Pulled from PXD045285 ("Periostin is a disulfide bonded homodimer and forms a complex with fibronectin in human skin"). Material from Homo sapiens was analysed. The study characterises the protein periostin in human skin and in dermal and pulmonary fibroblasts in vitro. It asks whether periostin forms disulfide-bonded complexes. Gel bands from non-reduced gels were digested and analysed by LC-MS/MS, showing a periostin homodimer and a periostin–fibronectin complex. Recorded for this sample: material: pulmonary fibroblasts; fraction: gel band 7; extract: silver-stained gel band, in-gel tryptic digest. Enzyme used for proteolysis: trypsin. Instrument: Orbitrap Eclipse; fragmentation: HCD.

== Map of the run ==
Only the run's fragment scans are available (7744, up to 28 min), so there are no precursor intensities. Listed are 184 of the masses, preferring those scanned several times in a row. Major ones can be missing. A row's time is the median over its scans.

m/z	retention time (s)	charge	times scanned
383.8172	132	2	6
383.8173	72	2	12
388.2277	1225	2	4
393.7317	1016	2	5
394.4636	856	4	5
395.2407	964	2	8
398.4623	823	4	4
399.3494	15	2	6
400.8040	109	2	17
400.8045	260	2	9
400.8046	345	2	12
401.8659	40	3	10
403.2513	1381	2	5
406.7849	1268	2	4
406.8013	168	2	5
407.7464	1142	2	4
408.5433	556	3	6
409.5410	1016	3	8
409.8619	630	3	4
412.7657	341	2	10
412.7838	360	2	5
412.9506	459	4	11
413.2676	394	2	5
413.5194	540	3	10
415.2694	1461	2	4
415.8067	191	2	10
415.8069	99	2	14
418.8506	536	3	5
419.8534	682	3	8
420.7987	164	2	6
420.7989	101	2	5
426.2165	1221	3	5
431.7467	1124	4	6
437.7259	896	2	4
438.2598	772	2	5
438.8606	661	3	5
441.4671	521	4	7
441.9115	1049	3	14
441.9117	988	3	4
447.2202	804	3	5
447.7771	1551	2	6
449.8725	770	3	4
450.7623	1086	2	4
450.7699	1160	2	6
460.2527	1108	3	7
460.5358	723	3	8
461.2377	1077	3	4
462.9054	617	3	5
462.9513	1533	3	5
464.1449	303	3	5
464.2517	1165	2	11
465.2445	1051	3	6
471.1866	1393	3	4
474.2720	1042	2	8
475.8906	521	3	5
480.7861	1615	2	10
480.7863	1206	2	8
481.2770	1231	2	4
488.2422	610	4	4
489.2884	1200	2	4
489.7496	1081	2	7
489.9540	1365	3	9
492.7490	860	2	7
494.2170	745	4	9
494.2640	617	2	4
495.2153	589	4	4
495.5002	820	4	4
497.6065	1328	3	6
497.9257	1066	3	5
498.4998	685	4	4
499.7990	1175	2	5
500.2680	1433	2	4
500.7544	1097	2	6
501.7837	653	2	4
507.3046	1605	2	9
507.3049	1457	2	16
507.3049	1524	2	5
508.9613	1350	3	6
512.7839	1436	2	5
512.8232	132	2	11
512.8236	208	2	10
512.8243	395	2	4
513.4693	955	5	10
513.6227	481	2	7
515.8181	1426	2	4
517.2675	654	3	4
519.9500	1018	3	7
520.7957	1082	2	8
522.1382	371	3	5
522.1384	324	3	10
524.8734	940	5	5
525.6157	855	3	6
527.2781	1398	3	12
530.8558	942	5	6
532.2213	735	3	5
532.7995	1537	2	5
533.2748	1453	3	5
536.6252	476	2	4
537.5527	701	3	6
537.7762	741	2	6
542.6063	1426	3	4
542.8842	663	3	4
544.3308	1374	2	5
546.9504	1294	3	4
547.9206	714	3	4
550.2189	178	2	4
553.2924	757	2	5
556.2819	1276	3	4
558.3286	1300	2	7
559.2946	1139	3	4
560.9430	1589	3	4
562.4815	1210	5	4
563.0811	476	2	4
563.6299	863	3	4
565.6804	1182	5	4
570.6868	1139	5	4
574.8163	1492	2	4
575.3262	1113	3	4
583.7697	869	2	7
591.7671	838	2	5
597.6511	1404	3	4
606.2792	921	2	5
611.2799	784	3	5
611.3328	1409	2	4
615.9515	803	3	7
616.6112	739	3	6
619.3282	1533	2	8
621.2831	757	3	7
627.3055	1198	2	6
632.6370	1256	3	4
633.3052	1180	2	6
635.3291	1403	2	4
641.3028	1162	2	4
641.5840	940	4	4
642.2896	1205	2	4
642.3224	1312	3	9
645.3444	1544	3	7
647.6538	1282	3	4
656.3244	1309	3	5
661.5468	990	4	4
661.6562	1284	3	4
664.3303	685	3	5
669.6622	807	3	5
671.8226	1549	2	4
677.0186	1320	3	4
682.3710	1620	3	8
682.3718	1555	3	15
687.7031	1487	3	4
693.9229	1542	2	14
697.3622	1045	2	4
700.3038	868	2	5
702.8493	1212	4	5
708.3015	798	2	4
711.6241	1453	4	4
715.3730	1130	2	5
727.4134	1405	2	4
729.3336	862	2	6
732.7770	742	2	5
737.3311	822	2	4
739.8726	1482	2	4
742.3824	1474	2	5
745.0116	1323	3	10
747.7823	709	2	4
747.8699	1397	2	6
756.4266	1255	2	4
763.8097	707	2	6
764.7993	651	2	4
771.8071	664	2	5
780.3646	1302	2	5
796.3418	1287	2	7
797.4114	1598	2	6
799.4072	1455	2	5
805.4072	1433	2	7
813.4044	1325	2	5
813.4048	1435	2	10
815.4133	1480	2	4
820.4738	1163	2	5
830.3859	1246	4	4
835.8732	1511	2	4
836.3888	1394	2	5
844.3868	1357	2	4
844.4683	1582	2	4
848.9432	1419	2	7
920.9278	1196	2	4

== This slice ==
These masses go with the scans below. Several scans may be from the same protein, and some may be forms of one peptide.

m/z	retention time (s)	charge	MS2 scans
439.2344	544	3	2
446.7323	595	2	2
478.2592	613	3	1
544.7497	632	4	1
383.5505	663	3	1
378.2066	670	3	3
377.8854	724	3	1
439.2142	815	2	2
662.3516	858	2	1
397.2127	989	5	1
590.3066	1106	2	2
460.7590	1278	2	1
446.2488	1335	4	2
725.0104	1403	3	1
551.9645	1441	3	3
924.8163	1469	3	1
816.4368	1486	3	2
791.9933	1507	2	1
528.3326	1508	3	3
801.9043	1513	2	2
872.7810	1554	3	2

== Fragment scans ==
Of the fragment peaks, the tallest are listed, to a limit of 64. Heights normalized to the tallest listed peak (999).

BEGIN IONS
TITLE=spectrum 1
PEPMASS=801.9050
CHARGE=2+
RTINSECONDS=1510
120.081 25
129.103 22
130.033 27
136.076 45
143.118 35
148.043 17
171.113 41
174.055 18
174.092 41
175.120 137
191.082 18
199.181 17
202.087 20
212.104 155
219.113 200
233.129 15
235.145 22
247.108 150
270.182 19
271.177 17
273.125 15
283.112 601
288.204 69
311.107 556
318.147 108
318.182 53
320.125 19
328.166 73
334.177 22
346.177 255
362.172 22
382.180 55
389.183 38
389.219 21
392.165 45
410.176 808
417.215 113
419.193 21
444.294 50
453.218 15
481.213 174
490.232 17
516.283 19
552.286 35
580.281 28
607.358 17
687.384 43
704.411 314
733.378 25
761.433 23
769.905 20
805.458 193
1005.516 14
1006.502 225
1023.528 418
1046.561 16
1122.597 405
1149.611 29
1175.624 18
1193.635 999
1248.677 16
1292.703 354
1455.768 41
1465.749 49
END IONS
Peaks accounted for: 136.076 Y immonium | 143.118 int. VA-CO | 171.113 int. VA | 175.120 y1+ | 247.108 b2-CH4SO+ | 270.182 int. VAV | 271.177 y2-NH3+ | 283.112 a2+ | 288.204 y2+ | 311.107 b2+ | 318.147 int. VW(diox) | 320.125 int. W(diox)T | 334.177 int. YVA | 346.177 b3-CH4SO+ | 362.172 int. TPY | 382.180 a3+ | 389.183 int. AVW(diox) | 392.165 b3-H2O+ | 410.176 b3+ | 417.215 b4-CH4SO+ | 419.193 int. VW(diox)T | 444.294 y4+ | 453.218 a4+ | 481.213 b4+ | 490.232 int. AVW(diox)T | 516.283 b5-CH4SO+ | 552.286 a5+ | 580.281 b5+ | 607.358 y5+ | 687.384 y6-NH3+ | 704.411 y6+ | 769.905 prec-CH4SO++ | 805.458 y7+ | 1005.516 y8-H2O+ | 1006.502 y8-NH3+ | 1023.528 y8+ | 1122.597 y9+ | 1175.624 y10-H2O+ | 1193.635 y10+ | 1292.703 y11+ | 1455.768 y12+
Best candidate: M(ox)YVAVW(diox)TPYGVLR
Match probability: 90%

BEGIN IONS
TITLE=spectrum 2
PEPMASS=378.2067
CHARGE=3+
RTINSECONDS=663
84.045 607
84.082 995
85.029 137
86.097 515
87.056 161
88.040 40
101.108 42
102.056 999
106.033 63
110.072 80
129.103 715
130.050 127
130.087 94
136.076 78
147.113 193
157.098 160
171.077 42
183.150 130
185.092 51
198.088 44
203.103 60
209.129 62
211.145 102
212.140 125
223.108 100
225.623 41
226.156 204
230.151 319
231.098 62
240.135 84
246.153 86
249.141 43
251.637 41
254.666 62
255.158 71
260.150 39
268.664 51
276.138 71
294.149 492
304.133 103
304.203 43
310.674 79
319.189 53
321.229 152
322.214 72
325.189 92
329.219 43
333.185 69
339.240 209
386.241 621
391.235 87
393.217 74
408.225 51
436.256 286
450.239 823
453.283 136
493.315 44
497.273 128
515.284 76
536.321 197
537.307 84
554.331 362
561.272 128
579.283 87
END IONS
Peaks accounted for: 84.045 E-H2O immonium | 84.082 K-NH3 immonium | 86.097 L/I immonium | 87.056 N immonium | 101.108 a1+ | 102.056 E immonium | 129.103 y1-H2O+ | 130.087 y1-NH3+ | 147.113 y1+ | 209.129 b2-NH3+ | 225.623 y4++ | 226.156 b2+ | 230.151 y2-CH4SO+ | 268.664 b5-H2O++ | 276.138 y2-H2O+ | 294.149 y2+ | 304.133 int. GVM(ox) | 321.229 b3-H2O+ | 322.214 b3-NH3+ | 325.189 int. PLN | 329.219 y3-CH4SO+ | 333.185 b6-H2O++ | 339.240 b3+ | 386.241 y4-CH4SO+ | 393.217 y3+ | 436.256 b4-NH3+ | 450.239 y4+ | 453.283 b4+ | 515.284 y5-CH4SO+ | 536.321 b5-H2O+ | 537.307 b5-NH3+ | 554.331 b5+ | 561.272 y5-H2O+ | 579.283 y5+
Best candidate: KPLNTEGVM(ox)K
Match probability: 99%

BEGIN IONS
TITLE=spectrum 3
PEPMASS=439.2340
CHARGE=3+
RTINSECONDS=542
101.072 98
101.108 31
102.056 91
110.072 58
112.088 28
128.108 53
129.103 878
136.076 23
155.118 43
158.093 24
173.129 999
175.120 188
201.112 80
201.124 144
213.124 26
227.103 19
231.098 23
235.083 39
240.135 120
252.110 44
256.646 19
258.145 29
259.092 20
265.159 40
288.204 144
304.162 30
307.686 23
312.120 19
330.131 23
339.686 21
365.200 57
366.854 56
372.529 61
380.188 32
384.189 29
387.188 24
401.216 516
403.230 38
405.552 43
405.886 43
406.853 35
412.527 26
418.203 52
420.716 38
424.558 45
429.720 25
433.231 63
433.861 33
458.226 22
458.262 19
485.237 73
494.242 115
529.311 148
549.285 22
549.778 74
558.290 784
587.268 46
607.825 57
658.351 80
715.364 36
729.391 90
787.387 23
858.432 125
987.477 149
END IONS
Peaks accounted for: 101.108 K immonium | 102.056 E immonium | 112.088 R-NH3 immonium | 158.093 y1-NH3+ | 173.129 a2+ | 175.120 y1+ | 201.112 y3++ | 201.124 b2+ | 227.103 int. PE | 231.098 int. EE-CO | 240.135 int. KE-H2O | 256.646 y4-NH3++ | 258.145 int. KE | 259.092 int. EE | 265.159 y4++ | 304.162 y2+ | 312.120 int. EEA-H2O | 330.131 int. EEA | 365.200 y6++ | 372.529 y9+++ | 384.189 y3-NH3+ | 387.188 int. KEE | 401.216 y3+ | 405.552 y10+++ | 405.886 y10+++ isotope | 420.716 y7-H2O++ | 429.720 y7++ | 433.231 prec-H2O+++ | 458.226 int. KEEA | 458.262 b4+ | 485.237 y8-H2O++ | 494.242 y8++ | 529.311 y4+ | 549.285 y9-H2O++ | 549.778 y9-NH3++ | 558.290 y9++ | 607.825 y10++ | 658.351 prec++ | 729.391 y6+ | 787.387 b7+ | 858.432 y7+ | 987.477 y8+
Best candidate: TVKEEAEKPER
Match probability: 99%

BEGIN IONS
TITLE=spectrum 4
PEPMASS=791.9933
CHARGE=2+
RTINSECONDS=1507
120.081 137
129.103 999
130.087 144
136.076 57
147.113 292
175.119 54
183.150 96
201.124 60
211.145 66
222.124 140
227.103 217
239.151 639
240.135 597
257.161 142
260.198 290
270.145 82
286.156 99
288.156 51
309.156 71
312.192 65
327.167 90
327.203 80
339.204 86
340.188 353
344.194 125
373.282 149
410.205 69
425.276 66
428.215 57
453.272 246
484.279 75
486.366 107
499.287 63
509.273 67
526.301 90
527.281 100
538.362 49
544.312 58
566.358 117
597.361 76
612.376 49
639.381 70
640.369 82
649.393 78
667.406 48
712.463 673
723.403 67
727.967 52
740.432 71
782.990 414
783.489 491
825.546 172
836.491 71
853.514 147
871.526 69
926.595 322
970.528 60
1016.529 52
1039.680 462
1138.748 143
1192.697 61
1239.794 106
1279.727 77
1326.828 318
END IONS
Peaks accounted for: 129.103 y1-H2O+ | 130.087 y1-NH3+ | 147.113 y1+ | 183.150 int. IP-CO | 201.124 int. TV | 211.145 int. IP | 227.103 int. PE | 239.151 b2-H2O+ | 240.135 b2-NH3+ | 257.161 b2+ | 260.198 y2+ | 270.145 int. STV-H2O | 288.156 int. STV | 312.192 int. TIP | 327.167 b3-NH3+ | 340.188 int. IPE | 344.194 b3+ | 373.282 y3+ | 425.276 int. LTIP | 428.215 b4-NH3+ | 453.272 int. IPEI | 486.366 y4+ | 526.301 b5-H2O+ | 527.281 b5-NH3+ | 544.312 b5+ | 566.358 int. PEIII | 639.381 b6-H2O+ | 640.369 b6-NH3+ | 712.463 y6+ | 727.967 y13++ | 740.432 b7-H2O+ | 782.990 prec-H2O++ | 783.489 prec-NH3++ | 825.546 y7+ | 853.514 b8-H2O+ | 871.526 b8+ | 926.595 y8+ | 1039.680 y9+ | 1138.748 y10+ | 1192.697 b11-H2O+ | 1239.794 y11+ | 1326.828 y12+
Best candidate: QKSTVLTIPEIIIK
Match probability: 99%

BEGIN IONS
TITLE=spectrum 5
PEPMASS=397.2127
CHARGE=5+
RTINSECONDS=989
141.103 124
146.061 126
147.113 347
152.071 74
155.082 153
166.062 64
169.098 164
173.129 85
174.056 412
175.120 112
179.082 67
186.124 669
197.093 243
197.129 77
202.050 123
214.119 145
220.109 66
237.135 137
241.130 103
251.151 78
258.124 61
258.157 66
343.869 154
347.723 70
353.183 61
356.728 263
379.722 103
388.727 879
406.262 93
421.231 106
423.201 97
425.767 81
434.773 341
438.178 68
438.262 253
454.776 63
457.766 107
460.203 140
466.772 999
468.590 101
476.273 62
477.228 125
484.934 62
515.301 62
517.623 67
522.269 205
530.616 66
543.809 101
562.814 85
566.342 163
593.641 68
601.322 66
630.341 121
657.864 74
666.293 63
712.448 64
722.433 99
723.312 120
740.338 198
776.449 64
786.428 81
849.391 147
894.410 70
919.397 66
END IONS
Peaks accounted for: 147.113 y1+ | 155.082 int. GP | 186.124 a2+ | 197.093 b2-NH3+ | 214.119 b2+ | 237.135 int. VH | 251.151 int. HL | 258.157 int. TR | 343.869 y9+++ | 356.728 y6-CH4SO++ | 379.722 y6-H2O++ | 388.727 y6++ | 406.262 y7-CH4SO++ | 423.201 int. HLDG | 434.773 y8-CH4SO++ | 438.262 y7++ | 457.766 y8-H2O++ | 466.772 y8++ | 477.228 b8++ | 515.301 y9++ | 517.623 y14+++ | 543.809 y10++ | 601.322 y11++ | 657.864 y12++ | 712.448 y6-CH4SO+ | 776.449 y6+
Best candidate: NVW(diox)VHLDGPGVTRPM(ox)KK
Match probability: 60%
Next best: NVW(diox)VHLDGPGVTRP(ox)MKK (confidence 25%); another sequence or form (confidence 15%)
Localization is not certain.

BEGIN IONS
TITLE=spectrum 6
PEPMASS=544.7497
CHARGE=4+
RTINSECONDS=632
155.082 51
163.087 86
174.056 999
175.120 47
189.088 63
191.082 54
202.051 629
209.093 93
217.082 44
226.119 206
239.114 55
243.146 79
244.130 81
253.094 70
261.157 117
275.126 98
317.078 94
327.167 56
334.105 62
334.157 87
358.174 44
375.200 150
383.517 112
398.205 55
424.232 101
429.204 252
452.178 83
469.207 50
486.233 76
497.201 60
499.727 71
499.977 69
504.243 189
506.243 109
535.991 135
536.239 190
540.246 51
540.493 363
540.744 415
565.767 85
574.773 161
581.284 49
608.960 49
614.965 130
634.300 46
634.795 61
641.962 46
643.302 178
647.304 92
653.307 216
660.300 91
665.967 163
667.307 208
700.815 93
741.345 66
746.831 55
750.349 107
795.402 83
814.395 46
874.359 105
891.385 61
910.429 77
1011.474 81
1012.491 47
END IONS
Peaks accounted for: 189.088 int. DT-CO | 191.082 a1+ | 217.082 int. DT | 239.114 int. HT | 243.146 y2-H2O+ | 244.130 y2-NH3+ | 253.094 int. DH | 261.157 y2+ | 275.126 int. HH | 334.105 b2+ | 334.157 y5++ | 358.174 y3-NH3+ | 375.200 y3+ | 383.517 y9+++ | 398.205 y6++ | 429.204 y10+++ | 486.233 y4-H2O+ | 504.243 y4+ | 506.243 y8++ | 536.239 int. DKYE | 540.246 prec-H2O++++ | 540.493 prec-NH3++++ | 540.744 prec-NH3++++ isotope | 565.767 y9-H2O++ | 574.773 y9++ | 581.284 y14+++ | 614.965 y15+++ | 634.300 y10-H2O++ | 643.302 y10++ | 653.307 y16+++ | 667.307 y5+ | 700.815 y11++ | 741.345 y12-H2O++ | 746.831 b12-NH3++ | 750.349 y12++ | 795.402 y6+ | 814.395 y13++ | 874.359 b7-NH3+ | 891.385 b7+ | 910.429 y7+ | 1011.474 y8+
Best candidate: W(diox)DTNKVDHHTDKYENNK
Match probability: 90%

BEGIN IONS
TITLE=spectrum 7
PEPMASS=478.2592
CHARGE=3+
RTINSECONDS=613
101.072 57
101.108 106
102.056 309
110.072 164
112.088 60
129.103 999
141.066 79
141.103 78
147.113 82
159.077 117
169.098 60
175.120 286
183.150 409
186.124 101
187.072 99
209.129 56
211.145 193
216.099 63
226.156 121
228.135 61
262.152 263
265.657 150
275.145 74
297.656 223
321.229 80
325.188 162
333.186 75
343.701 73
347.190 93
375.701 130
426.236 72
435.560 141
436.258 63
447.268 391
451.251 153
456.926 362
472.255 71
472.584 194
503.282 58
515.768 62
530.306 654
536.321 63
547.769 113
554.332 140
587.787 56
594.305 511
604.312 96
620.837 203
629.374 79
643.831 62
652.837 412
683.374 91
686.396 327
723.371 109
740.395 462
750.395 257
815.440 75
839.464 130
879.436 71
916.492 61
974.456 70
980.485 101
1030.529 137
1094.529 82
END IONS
Against scan 2, the neutral mass is about 300.16 Da heavier. Recurring here: that scan's b2+ and b5+. Moved by the same mass, divided by the ion's charge: scan 2's y1+ to 447.268 (y3+ here), y2+ to 594.305 (y4+ here), y4+ to 750.395 (y6+ here), y4++ to 375.701 (y6++ here), y5+ to 879.436 (y7+ here).
Peaks accounted for: 101.108 a1+ | 102.056 E immonium | 112.088 R-NH3 immonium | 159.077 int. EG-CO | 175.120 y1+ | 183.150 int. PL-CO | 187.072 int. EG | 209.129 b2-NH3+ | 211.145 int. PL | 216.099 int. NT | 226.156 b2+ | 228.135 int. LN | 262.152 y2+ | 265.657 y4-CH4SO++ | 297.656 y4++ | 321.229 b3-H2O+ | 325.188 int. PLN | 333.186 b6-H2O++ | 343.701 y6-CH4SO++ | 347.190 y5++ | 375.701 y6++ | 426.236 int. PLNT | 435.560 y11+++ | 436.258 b4-NH3+ | 447.268 y3+ | 456.926 prec-CH4SO+++ | 472.255 prec-H2O+++ | 472.584 prec-NH3+++ | 515.768 y9-CH4SO++ | 530.306 y4-CH4SO+ | 536.321 b5-H2O+ | 547.769 y9++ | 554.332 b5+ | 594.305 y4+ | 604.312 y10++ | 620.837 y11-CH4SO++ | 629.374 y5-CH4SO+ | 643.831 y11-H2O++ | 652.837 y11++ | 683.374 b6+ | 686.396 y6-CH4SO+ | 723.371 b7-NH3+ | 740.395 b7+ | 750.395 y6+ | 815.440 y7-CH4SO+ | 839.464 b8+ | 879.436 y7+ | 916.492 y8-CH4SO+ | 980.485 y8+ | 1030.529 y9-CH4SO+ | 1094.529 y9+
Best candidate: KPLNTEGVM(ox)K(cam)SR
Match probability: 90%

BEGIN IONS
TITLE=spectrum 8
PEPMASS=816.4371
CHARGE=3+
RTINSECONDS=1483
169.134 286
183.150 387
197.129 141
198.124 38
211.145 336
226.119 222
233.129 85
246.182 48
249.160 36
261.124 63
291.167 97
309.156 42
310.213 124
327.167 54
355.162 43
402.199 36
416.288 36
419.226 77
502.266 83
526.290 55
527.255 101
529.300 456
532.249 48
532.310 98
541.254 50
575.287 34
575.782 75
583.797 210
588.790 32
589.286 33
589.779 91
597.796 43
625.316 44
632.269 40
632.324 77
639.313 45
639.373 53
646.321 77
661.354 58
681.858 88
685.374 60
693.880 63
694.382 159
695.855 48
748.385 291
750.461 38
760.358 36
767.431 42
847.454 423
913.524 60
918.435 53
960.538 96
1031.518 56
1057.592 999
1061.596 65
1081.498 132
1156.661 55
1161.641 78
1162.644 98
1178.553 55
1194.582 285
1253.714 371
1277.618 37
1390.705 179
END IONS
Peaks accounted for: 169.134 int. PV-CO | 183.150 int. IP-CO | 197.129 int. PV | 198.124 int. PQ-CO | 211.145 int. IP | 226.119 int. PQ | 233.129 a2+ | 261.124 b2+ | 291.167 y3+ | 310.213 int. IPV | 355.162 int. PQE | 402.199 y4-NH3+ | 419.226 y4+ | 526.290 int. PIVSE | 529.300 y10++ | 532.249 b9-H2O++ | 532.310 y5+ | 541.254 b9++ | 588.790 b10-H2O++ | 589.286 b10-NH3++ | 597.796 b10++ | 632.269 b5+ | 639.373 int. PIVSEL | 646.321 b11++ | 661.354 y6+ | 695.855 b12++ | 748.385 y7+ | 760.358 b6+ | 847.454 y8+ | 918.435 b8+ | 960.538 y9+ | 1057.592 y10+ | 1081.498 b9+ | 1156.661 y11+ | 1194.582 b10+ | 1253.714 y12+ | 1390.705 b12+
Best candidate: YPQENKGTYIPVPIVSELQSGK
Match probability: 99%

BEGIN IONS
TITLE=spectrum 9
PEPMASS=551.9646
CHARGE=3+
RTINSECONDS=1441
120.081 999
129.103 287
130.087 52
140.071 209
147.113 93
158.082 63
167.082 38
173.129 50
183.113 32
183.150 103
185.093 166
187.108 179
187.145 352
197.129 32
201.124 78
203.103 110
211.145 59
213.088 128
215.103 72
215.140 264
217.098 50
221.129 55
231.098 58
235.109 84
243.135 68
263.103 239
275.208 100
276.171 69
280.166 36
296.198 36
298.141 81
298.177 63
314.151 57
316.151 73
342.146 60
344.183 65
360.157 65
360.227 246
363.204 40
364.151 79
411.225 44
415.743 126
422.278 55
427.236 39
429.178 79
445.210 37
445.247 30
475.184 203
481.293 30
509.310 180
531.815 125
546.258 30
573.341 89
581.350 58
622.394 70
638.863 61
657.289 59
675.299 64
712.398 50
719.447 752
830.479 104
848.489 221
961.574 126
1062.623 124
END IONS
Peaks accounted for: 120.081 F immonium | 129.103 y1-H2O+ | 130.087 y1-NH3+ | 147.113 y1+ | 173.129 int. VT-CO | 183.113 int. VT-H2O | 183.150 int. PL-CO | 187.108 int. DV-CO | 187.145 int. TL-CO | 197.129 int. TL-H2O | 201.124 int. VT | 203.103 a2+ | 211.145 int. PL | 213.088 b2-H2O+ | 215.103 int. DV | 215.140 int. TL | 217.098 int. SF-H2O | 231.098 b2+ | 235.109 int. SF | 243.135 int. LE | 263.103 int. FD | 275.208 y2+ | 276.171 int. FK | 280.166 int. PLS-H2O | 298.141 int. DVT-H2O | 298.177 int. PLS | 316.151 int. DVT | 344.183 int. TLE | 360.157 b3-H2O+ | 360.227 y6++ | 363.204 int. SFK | 364.151 int. TFD | 415.743 y7-H2O++ | 422.278 y3+ | 445.247 int. PLSF | 475.184 b4-H2O+ | 481.293 y8++ | 509.310 y4+ | 531.815 y9++ | 573.341 int. PLSFK | 581.350 y10++ | 622.394 y5+ | 638.863 y11++ | 675.299 b6-H2O+ | 712.398 y12++ | 719.447 y6+ | 830.479 y7-H2O+ | 848.489 y7+ | 961.574 y8+ | 1062.623 y9+
Best candidate: ETFDVTLEPLSFKK
Match probability: 99%

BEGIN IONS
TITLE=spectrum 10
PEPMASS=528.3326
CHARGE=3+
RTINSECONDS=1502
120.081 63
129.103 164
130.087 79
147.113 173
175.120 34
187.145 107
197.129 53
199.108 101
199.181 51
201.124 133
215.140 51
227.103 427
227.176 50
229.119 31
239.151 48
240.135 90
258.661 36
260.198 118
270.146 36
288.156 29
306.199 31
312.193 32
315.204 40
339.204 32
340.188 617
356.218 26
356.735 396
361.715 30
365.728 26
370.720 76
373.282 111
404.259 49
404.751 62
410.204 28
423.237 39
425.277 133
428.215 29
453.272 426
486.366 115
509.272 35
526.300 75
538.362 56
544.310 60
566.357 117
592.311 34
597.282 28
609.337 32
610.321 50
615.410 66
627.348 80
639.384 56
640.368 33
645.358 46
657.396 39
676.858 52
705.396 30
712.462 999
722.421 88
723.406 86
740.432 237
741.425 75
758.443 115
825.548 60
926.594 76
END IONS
The same neutral mass as scan 4, in a different charge state and at about the same time. Shared peaks include scan 4's b5+, y1+, y2+, y3+, y4+, y6+, y7+ and y8+.
Peaks accounted for: 129.103 y1-H2O+ | 130.087 y1-NH3+ | 147.113 y1+ | 187.145 y3++ | 197.129 int. LT-H2O | 199.108 int. PE-CO | 199.181 int. II-CO | 201.124 int. TV | 215.140 int. LT | 227.103 int. PE | 227.176 int. II | 239.151 b2-H2O+ | 240.135 b2-NH3+ | 260.198 y2+ | 270.146 int. STV-H2O | 288.156 int. STV | 312.193 int. TIP | 340.188 int. IPE | 356.218 int. EII | 356.735 y6++ | 370.720 b7-H2O++ | 373.282 y3+ | 425.277 int. LTIP | 428.215 b4-NH3+ | 453.272 int. IPEI | 486.366 y4+ | 526.300 b5-H2O+ | 544.310 b5+ | 566.357 int. PEIII | 615.410 y5+ | 639.384 b6-H2O+ | 640.368 b6-NH3+ | 657.396 b6+ | 712.462 y6+ | 740.432 b7-H2O+ | 758.443 b7+ | 825.548 y7+ | 926.594 y8+
Best candidate: QKSTVLTIPEIIIK
Match probability: 99%

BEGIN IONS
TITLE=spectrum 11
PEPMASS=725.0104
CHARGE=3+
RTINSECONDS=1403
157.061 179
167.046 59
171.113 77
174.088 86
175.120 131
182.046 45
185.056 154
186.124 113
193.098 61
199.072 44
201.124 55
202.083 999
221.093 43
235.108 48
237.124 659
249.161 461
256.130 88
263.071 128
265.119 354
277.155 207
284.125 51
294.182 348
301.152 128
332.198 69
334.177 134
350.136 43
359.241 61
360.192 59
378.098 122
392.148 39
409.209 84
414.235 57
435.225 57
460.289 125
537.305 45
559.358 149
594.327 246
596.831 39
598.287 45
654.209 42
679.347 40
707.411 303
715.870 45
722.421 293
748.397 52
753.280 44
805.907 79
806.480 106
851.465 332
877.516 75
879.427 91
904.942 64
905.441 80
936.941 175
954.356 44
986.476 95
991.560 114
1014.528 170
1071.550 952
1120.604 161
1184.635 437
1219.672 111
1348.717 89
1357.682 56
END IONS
Peaks accounted for: 174.088 a2+ | 185.056 b2-NH3+ | 202.083 b2+ | 277.155 y2-NH3+ | 284.125 b3-NH3+ | 294.182 y2+ | 301.152 b3+ | 378.098 int. DM(ox)D | 392.148 int. DFE | 409.209 y3+ | 414.235 int. LGKD | 537.305 y4+ | 594.327 y5+ | 707.411 y6+ | 748.397 y13++ | 805.907 y14++ | 806.480 y7+ | 877.516 y8+ | 879.427 y15++ | 904.942 y16-CH4SO++ | 905.441 y16-CH4SO++ isotope | 936.941 y16++ | 954.356 b8+ | 986.476 y17++ | 991.560 y9+ | 1120.604 y10+ | 1219.672 y11+ | 1348.717 y12+
Best candidate: SNVDM(ox)DFEVENAVLGKDFK
Match probability: 99%

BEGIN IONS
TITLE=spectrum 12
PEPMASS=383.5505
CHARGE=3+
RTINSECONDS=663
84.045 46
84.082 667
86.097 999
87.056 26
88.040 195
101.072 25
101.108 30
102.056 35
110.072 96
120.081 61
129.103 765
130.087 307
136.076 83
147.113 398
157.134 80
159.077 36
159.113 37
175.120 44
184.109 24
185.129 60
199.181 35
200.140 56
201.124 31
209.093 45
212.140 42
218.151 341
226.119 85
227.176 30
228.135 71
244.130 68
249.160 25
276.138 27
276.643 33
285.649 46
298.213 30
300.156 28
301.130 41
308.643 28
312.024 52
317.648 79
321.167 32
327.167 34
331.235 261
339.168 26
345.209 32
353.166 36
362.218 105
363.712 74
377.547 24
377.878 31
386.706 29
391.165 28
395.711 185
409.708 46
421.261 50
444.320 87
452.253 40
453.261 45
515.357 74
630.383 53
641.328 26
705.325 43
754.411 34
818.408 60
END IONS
Peaks accounted for: 84.082 K-NH3 immonium | 86.097 L/I immonium | 88.040 a1+ | 101.108 K immonium | 129.103 y1-H2O+ | 130.087 y1-NH3+ | 147.113 y1+ | 157.134 int. AI-CO | 185.129 int. AI | 199.181 int. II-CO | 200.140 y2-H2O+ | 201.124 y2-NH3+ | 218.151 y2+ | 226.119 b2-H2O+ | 227.176 int. II | 244.130 b2+ | 276.138 int. KM(ox) | 298.213 int. AII | 300.156 int. DAI | 308.643 b5-H2O++ | 317.648 b5++ | 327.167 b3-CH4SO+ | 331.235 y3+ | 345.209 y9+++ | 353.166 b6++ | 362.218 prec-CH4SO+++ | 377.547 prec-H2O+++ | 377.878 prec-NH3+++ | 391.165 b3+ | 409.708 b7++ | 421.261 y8-CH4SO++ | 444.320 y4+ | 453.261 y8++ | 515.357 y5+ | 630.383 y6+ | 641.328 b6-CH4SO+ | 705.325 b6+ | 754.411 b7-CH4SO+ | 818.408 b7+
Best candidate: DKM(ox)KDAIIAK
Match probability: 99%

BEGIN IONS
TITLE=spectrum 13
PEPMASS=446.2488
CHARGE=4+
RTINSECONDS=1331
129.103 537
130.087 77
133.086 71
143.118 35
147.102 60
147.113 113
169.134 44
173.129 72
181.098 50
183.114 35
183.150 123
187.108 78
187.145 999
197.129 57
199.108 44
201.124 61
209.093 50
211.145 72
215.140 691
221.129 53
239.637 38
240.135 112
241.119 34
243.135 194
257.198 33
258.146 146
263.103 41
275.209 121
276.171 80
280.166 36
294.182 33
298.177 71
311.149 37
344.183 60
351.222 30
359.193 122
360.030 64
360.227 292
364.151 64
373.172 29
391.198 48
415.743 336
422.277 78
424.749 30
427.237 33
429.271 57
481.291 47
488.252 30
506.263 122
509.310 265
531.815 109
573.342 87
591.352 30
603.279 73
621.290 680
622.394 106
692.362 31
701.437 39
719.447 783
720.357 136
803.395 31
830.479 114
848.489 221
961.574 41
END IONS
Compared with scan 9, the neutral mass is about 128.09 Da heavier. Recurring here: scan 9's y4+, y5+, y6+, y6++, y7+, y8+, y8++ and y9++. Shifted by that mass: scan 9's b2+ to 359.193 (b3+ here).
Peaks accounted for: 129.103 y1-H2O+ | 130.087 y1-NH3+ | 147.113 y1+ | 173.129 int. VT-CO | 183.114 int. VT-H2O | 183.150 int. PL-CO | 187.145 int. TL-CO | 197.129 int. TL-H2O | 201.124 int. VT | 211.145 int. PL | 215.140 int. TL | 240.135 b2-H2O+ | 241.119 b2-NH3+ | 243.135 int. LE | 257.198 y2-H2O+ | 258.146 b2+ | 263.103 int. FD | 275.209 y2+ | 276.171 int. FK | 280.166 int. PLS-H2O | 298.177 int. PLS | 311.149 b5++ | 344.183 int. TLE | 351.222 y6-H2O++ | 359.193 b3+ | 360.227 y6++ | 364.151 int. TFD | 415.743 y7-H2O++ | 422.277 y3+ | 424.749 y7++ | 481.291 y8++ | 488.252 b4-H2O+ | 506.263 b4+ | 509.310 y4+ | 531.815 y9++ | 573.342 int. PLSFK | 603.279 b5-H2O+ | 621.290 b5+ | 622.394 y5+ | 692.362 a6+ | 701.437 y6-H2O+ | 719.447 y6+ | 720.357 b6+ | 803.395 b7-H2O+ | 830.479 y7-H2O+ | 848.489 y7+ | 961.574 y8+
Best candidate: KETFDVTLEPLSFKK
Match probability: 99%

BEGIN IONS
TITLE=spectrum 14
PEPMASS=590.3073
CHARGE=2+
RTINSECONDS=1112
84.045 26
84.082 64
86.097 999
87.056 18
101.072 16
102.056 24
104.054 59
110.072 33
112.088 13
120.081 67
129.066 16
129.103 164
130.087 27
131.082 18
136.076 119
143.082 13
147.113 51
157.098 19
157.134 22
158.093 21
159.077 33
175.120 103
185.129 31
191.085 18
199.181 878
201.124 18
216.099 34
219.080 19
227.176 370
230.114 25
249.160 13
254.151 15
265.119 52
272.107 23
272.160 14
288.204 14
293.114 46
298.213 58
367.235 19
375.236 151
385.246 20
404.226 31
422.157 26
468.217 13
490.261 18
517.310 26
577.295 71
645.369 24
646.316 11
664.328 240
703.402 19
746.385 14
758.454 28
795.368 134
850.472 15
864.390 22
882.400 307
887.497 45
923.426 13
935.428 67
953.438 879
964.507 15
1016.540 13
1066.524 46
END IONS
Peaks accounted for: 86.097 L/I immonium | 104.054 M immonium | 112.088 R-NH3 immonium | 131.082 int. AS-CO | 157.134 int. IA-CO | 158.093 y1-NH3+ | 159.077 int. AS | 175.120 y1+ | 185.129 int. IA | 191.085 int. SM-CO | 199.181 a2+ | 201.124 int. SL | 219.080 int. SM | 227.176 b2+ | 254.151 int. IAS-H2O | 272.160 int. IAS | 288.204 y2+ | 298.213 b3+ | 367.235 b4-H2O+ | 375.236 y3+ | 385.246 b4+ | 468.217 y9-H2O++ | 490.261 y4+ | 577.295 y5+ | 646.316 y6-H2O+ | 664.328 y6+ | 795.368 y7+ | 864.390 y8-H2O+ | 882.400 y8+ | 935.428 y9-H2O+ | 953.438 y9+ | 1066.524 y10+
Best candidate: LIASMSSDSLR
Match probability: 99%
Likely interfering peptide: YEELQITAGR, 2+, precursor 590.31. Ions: 293.114 b2+ | 404.226 y4+ | 422.157 b3+ | 517.310 y5+ | 645.369 y6+ | 758.454 y7+ | 887.497 y8+ | 1016.540 y9+

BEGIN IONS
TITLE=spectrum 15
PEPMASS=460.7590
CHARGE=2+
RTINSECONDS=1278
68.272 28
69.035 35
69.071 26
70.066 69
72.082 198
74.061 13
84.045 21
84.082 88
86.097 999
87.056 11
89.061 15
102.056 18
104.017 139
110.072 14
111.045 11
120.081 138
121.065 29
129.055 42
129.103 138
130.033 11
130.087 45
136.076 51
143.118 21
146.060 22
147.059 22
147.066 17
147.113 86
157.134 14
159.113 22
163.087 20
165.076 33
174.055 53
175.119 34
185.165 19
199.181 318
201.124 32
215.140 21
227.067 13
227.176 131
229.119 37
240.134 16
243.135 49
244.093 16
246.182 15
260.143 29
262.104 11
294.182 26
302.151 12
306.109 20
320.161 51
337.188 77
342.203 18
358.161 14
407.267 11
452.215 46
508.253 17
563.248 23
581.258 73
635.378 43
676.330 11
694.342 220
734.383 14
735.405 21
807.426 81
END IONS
Peaks accounted for: 84.045 E-H2O immonium | 84.082 K-NH3 immonium | 86.097 L/I immonium | 102.056 E immonium | 129.103 y1-H2O+ | 130.087 y1-NH3+ | 147.113 y1+ | 199.181 a2+ | 215.140 int. IE-CO | 227.176 b2+ | 243.135 int. IE | 306.109 int. DW(kyn) | 320.161 y2-NH3+ | 337.188 y2+ | 358.161 int. IED | 452.215 y3+ | 563.248 y4-H2O+ | 581.258 y4+ | 676.330 y5-H2O+ | 694.342 y5+ | 807.426 y6+
Best candidate: ILIEDW(kyn)K
Match probability: 90%

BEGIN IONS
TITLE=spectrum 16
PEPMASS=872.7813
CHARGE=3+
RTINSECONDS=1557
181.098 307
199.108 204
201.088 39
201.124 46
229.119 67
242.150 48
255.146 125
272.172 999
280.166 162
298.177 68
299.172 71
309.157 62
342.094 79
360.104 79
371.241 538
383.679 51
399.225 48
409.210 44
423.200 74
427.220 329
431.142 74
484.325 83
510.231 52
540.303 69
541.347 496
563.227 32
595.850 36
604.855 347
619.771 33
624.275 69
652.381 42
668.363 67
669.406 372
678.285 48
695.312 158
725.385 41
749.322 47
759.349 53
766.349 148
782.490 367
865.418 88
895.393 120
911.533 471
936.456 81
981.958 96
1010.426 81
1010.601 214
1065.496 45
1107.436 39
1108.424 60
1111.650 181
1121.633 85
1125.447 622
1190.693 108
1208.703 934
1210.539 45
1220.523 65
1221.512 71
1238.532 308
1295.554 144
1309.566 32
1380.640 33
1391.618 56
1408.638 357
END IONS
Peaks accounted for: none
Best candidate: unknown

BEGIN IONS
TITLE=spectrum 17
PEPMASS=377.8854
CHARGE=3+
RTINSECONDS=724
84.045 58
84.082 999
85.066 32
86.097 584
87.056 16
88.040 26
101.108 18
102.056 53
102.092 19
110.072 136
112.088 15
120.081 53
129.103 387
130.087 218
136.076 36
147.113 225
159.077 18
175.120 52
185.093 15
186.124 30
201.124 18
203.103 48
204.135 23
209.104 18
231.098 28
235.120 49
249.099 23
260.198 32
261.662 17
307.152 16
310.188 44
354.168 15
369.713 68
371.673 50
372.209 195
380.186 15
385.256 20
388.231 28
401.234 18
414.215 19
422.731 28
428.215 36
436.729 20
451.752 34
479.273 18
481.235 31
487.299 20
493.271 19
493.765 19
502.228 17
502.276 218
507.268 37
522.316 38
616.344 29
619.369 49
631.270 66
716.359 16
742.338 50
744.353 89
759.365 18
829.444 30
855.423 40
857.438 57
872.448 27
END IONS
Peaks accounted for: 84.045 E-H2O immonium | 84.082 K-NH3 immonium | 86.097 L/I immonium | 88.040 D immonium | 101.108 a1+ | 102.056 E immonium | 112.088 R-NH3 immonium | 129.103 y1-H2O+ | 130.087 y1-NH3+ | 147.113 y1+ | 260.198 y2+ | 307.152 b5-NH3++ | 371.673 b6-NH3++ | 372.209 prec-NH3+++ | 380.186 b6++ | 428.215 b7-NH3++ | 436.729 b7++ | 451.752 y7++ | 493.271 b8++ | 493.765 y8-NH3++ | 502.228 int. TERD | 502.276 y8++ | 742.338 b6-NH3+ | 759.365 b6+ | 855.423 b7-NH3+ | 872.448 b7+
Best candidate: KTERDELLK
Match probability: 99%

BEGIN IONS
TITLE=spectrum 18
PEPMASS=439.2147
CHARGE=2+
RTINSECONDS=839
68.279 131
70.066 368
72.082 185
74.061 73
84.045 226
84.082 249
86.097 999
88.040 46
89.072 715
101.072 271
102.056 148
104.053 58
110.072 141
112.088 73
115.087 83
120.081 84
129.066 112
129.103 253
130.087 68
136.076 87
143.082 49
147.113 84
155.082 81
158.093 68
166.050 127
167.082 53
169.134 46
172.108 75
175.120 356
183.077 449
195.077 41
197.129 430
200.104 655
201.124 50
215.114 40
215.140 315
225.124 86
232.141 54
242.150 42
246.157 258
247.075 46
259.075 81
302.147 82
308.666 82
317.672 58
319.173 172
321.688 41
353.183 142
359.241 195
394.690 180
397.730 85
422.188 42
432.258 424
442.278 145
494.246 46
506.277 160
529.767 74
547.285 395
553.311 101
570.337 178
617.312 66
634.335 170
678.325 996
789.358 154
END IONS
Peaks accounted for: 84.045 Q-NH3 immonium | 86.097 L/I immonium | 88.040 D immonium | 101.072 Q immonium | 104.053 M immonium | 112.088 R-NH3 immonium | 158.093 y1-NH3+ | 172.108 a2+ | 175.120 y1+ | 183.077 b2-NH3+ | 200.104 b2+ | 201.124 int. LS | 215.114 y2-NH3+ | 232.141 y2+ | 247.075 int. MD | 302.147 y3-NH3+ | 319.173 y3+ | 394.690 y7-H2O++ | 432.258 y4+ | 547.285 y5+ | 678.325 y6+ | 789.358 y7-NH3+
Best candidate: AQMDLSGR
Match probability: 99%

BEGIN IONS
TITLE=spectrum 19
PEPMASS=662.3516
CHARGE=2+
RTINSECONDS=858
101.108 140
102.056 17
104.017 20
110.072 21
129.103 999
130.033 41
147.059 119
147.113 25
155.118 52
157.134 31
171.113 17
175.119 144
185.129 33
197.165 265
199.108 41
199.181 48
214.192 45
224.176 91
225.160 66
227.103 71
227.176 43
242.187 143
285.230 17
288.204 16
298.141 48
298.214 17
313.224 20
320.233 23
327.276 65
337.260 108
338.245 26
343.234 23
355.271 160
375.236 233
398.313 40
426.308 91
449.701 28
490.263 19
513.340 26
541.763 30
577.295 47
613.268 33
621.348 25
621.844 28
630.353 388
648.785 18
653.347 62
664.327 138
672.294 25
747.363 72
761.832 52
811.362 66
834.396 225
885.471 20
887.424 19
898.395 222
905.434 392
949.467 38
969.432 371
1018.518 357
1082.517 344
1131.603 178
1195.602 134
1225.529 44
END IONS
Compared with scan 14, this peptide measures about 144.09 Da heavier. The peaks in common include that scan's y1+, y2+, y3+, y4+, y5+ and y6+.
Peaks accounted for: 101.108 a1+ | 157.134 int. IA-CO | 175.119 y1+ | 185.129 int. IA | 199.181 int. LI-CO | 214.192 a2+ | 224.176 b2-H2O+ | 225.160 b2-NH3+ | 227.176 int. LI | 242.187 b2+ | 288.204 y2+ | 298.214 int. LIA | 327.276 a3+ | 337.260 b3-H2O+ | 338.245 b3-NH3+ | 355.271 b3+ | 375.236 y3+ | 398.313 a4+ | 426.308 b4+ | 449.701 y8++ | 490.263 y4+ | 513.340 b5+ | 541.763 y10++ | 577.295 y5+ | 630.353 prec-CH4SO++ | 653.347 prec-H2O++ | 664.327 y6+ | 747.363 y7-CH4SO+ | 811.362 y7+ | 834.396 y8-CH4SO+ | 885.471 b9-CH4SO+ | 898.395 y8+ | 905.434 y9-CH4SO+ | 949.467 b9+ | 969.432 y9+ | 1018.518 y10-CH4SO+ | 1082.517 y10+ | 1131.603 y11-CH4SO+ | 1195.602 y11+
Best candidate: KLIASM(ox)SSDSLR
Match probability: 99%

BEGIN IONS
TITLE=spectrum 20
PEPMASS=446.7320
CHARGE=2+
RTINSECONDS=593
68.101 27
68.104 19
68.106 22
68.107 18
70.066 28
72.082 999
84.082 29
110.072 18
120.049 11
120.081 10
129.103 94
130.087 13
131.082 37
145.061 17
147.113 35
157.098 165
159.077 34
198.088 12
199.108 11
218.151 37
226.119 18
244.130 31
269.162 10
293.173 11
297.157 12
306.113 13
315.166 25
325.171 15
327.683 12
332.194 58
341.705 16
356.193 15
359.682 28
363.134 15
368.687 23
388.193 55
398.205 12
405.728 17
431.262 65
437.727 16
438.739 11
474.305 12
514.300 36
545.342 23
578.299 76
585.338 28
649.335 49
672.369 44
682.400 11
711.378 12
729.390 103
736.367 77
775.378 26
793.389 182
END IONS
Peaks accounted for: 72.082 V immonium | 84.082 K-NH3 immonium | 129.103 a2+ | 130.087 y1-NH3+ | 131.082 int. SA-CO | 145.061 int. GS | 147.113 y1+ | 157.098 b2+ | 159.077 int. SA | 218.151 y2+ | 226.119 b3-H2O+ | 244.130 b3+ | 293.173 y6-CH4SO++ | 297.157 b4-H2O+ | 306.113 int. SAM(ox) | 315.166 b4+ | 325.171 y6++ | 332.194 y3+ | 359.682 y7-H2O++ | 363.134 int. GSAM(ox) | 368.687 y7++ | 388.193 y8-H2O++ | 398.205 b5-CH4SO+ | 431.262 y4+ | 437.727 prec-H2O++ | 514.300 y5-CH4SO+ | 578.299 y5+ | 585.338 y6-CH4SO+ | 649.335 y6+ | 672.369 y7-CH4SO+ | 729.390 y8-CH4SO+ | 736.367 y7+ | 775.378 y8-H2O+ | 793.389 y8+
Best candidate: VGSAM(ox)VNAK
Match probability: 99%

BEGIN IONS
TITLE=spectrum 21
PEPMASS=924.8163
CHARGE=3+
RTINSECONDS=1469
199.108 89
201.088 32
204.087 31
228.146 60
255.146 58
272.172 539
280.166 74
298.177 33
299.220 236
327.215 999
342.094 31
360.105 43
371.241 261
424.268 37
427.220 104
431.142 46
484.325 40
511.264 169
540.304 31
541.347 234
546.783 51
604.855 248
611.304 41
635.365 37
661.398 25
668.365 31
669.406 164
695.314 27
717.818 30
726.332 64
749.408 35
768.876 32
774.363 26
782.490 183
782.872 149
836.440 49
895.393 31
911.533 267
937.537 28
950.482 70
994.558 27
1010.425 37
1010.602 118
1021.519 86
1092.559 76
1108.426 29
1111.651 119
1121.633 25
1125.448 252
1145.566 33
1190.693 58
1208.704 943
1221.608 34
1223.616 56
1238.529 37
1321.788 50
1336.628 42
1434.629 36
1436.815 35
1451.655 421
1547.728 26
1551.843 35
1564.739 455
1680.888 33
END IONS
Peaks accounted for: none
Best candidate: none found

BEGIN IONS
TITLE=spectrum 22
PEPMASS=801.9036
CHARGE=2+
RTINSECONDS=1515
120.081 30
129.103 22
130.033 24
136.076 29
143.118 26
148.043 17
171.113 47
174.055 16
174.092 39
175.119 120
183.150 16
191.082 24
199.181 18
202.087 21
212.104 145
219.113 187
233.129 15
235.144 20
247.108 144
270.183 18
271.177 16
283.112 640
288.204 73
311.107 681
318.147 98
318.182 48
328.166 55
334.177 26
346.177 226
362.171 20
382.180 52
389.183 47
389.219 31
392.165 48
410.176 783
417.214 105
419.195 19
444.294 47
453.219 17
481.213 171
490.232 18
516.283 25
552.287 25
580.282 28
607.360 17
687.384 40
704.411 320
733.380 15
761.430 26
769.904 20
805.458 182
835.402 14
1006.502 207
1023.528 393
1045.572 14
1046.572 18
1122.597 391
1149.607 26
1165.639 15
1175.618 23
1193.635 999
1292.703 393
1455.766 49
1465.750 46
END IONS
The same precursor as scan 1 and at about the same time. Shared peaks include scan 1's y5+, y6+, y7+, y8+, y9+, y10+, y11+ and y12+.
Peaks accounted for: 136.076 Y immonium | 143.118 int. VA-CO | 171.113 int. VA | 175.119 y1+ | 247.108 b2-CH4SO+ | 270.183 int. VAV | 271.177 y2-NH3+ | 283.112 a2+ | 288.204 y2+ | 311.107 b2+ | 318.147 int. VW(diox) | 334.177 int. YVA | 346.177 b3-CH4SO+ | 362.171 int. TPY | 382.180 a3+ | 389.183 int. AVW(diox) | 392.165 b3-H2O+ | 410.176 b3+ | 417.214 b4-CH4SO+ | 419.195 int. VW(diox)T | 444.294 y4+ | 453.219 a4+ | 481.213 b4+ | 490.232 int. AVW(diox)T | 516.283 b5-CH4SO+ | 552.287 a5+ | 580.282 b5+ | 607.360 y5+ | 687.384 y6-NH3+ | 704.411 y6+ | 769.904 prec-CH4SO++ | 805.458 y7+ | 835.402 b7-CH4SO+ | 1006.502 y8-NH3+ | 1023.528 y8+ | 1122.597 y9+ | 1175.618 y10-H2O+ | 1193.635 y10+ | 1292.703 y11+ | 1455.766 y12+
Best candidate: M(ox)YVAVW(diox)TPYGVLR
Match probability: 90%

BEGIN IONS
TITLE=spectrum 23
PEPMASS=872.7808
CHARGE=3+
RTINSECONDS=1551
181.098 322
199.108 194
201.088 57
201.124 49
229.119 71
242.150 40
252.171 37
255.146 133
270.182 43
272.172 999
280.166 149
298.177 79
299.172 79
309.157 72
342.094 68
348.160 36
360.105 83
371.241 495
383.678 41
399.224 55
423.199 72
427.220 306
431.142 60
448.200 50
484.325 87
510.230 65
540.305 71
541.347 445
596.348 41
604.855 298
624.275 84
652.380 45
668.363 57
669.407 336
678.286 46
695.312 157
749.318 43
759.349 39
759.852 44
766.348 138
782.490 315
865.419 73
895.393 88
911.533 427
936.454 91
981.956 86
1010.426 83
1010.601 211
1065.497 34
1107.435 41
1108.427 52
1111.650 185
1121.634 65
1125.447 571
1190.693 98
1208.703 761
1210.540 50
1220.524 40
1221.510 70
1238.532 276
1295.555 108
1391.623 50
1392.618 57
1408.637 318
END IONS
Peaks accounted for: none
Best candidate: none found

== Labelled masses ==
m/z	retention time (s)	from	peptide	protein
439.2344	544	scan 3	TVKEEAEKPER	PRKCSH
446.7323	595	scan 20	VGSAM(ox)VNAK	F13A1
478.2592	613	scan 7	KPLNTEGVM(ox)K(cam)SR	F13A1
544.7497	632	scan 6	W(diox)DTNKVDHHTDKYENNK	F13A1
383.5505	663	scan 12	DKM(ox)KDAIIAK	PDCD6IP
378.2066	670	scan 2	KPLNTEGVM(ox)K	F13A1
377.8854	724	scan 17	KTERDELLK	PDCD6IP
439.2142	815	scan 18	AQMDLSGR	F13A1
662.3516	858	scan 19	KLIASM(ox)SSDSLR	F13A1
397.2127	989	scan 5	NVW(diox)VHLDGPGVTRPM(ox)KK (site uncertain)	F13A1
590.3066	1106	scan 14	LIASMSSDSLR	F13A1
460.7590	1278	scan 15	ILIEDW(kyn)K	PRKCSH
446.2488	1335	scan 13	KETFDVTLEPLSFKK	F13A1
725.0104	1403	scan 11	SNVDM(ox)DFEVENAVLGKDFK	F13A1
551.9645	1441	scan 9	ETFDVTLEPLSFKK	F13A1
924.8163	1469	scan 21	not assigned	-
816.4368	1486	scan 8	YPQENKGTYIPVPIVSELQSGK	F13A1
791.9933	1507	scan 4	QKSTVLTIPEIIIK	F13A1
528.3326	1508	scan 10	QKSTVLTIPEIIIK	F13A1
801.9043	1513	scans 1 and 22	M(ox)YVAVW(diox)TPYGVLR	F13A1
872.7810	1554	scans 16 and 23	not assigned	-

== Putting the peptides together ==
- Scans 1, 2, 4, 5, 6, 7, 8, 9, 10, 11, 13, 14, 18, 19, 20 and 22: 14 peptides of Coagulation factor XIII A chain (F13A1, P00488). These scans cover residues 58-74, 109-130, 160-172, 246-253, 262-270, 505-535, 571-585, 623-636, 663-679 and 705-716 of its 732 residues.
- Scans 3 and 15: 2 peptides of Glucosidase 2 subunit beta (PRKCSH, P14314). These scans cover residues 143-149 and 178-188 of its 528 residues.
- Scans 12 and 17: 2 peptides of Programmed cell death 6-interacting protein (PDCD6IP, Q8WUM4). These scans cover residues 206-215 and 699-707 of its 868 residues.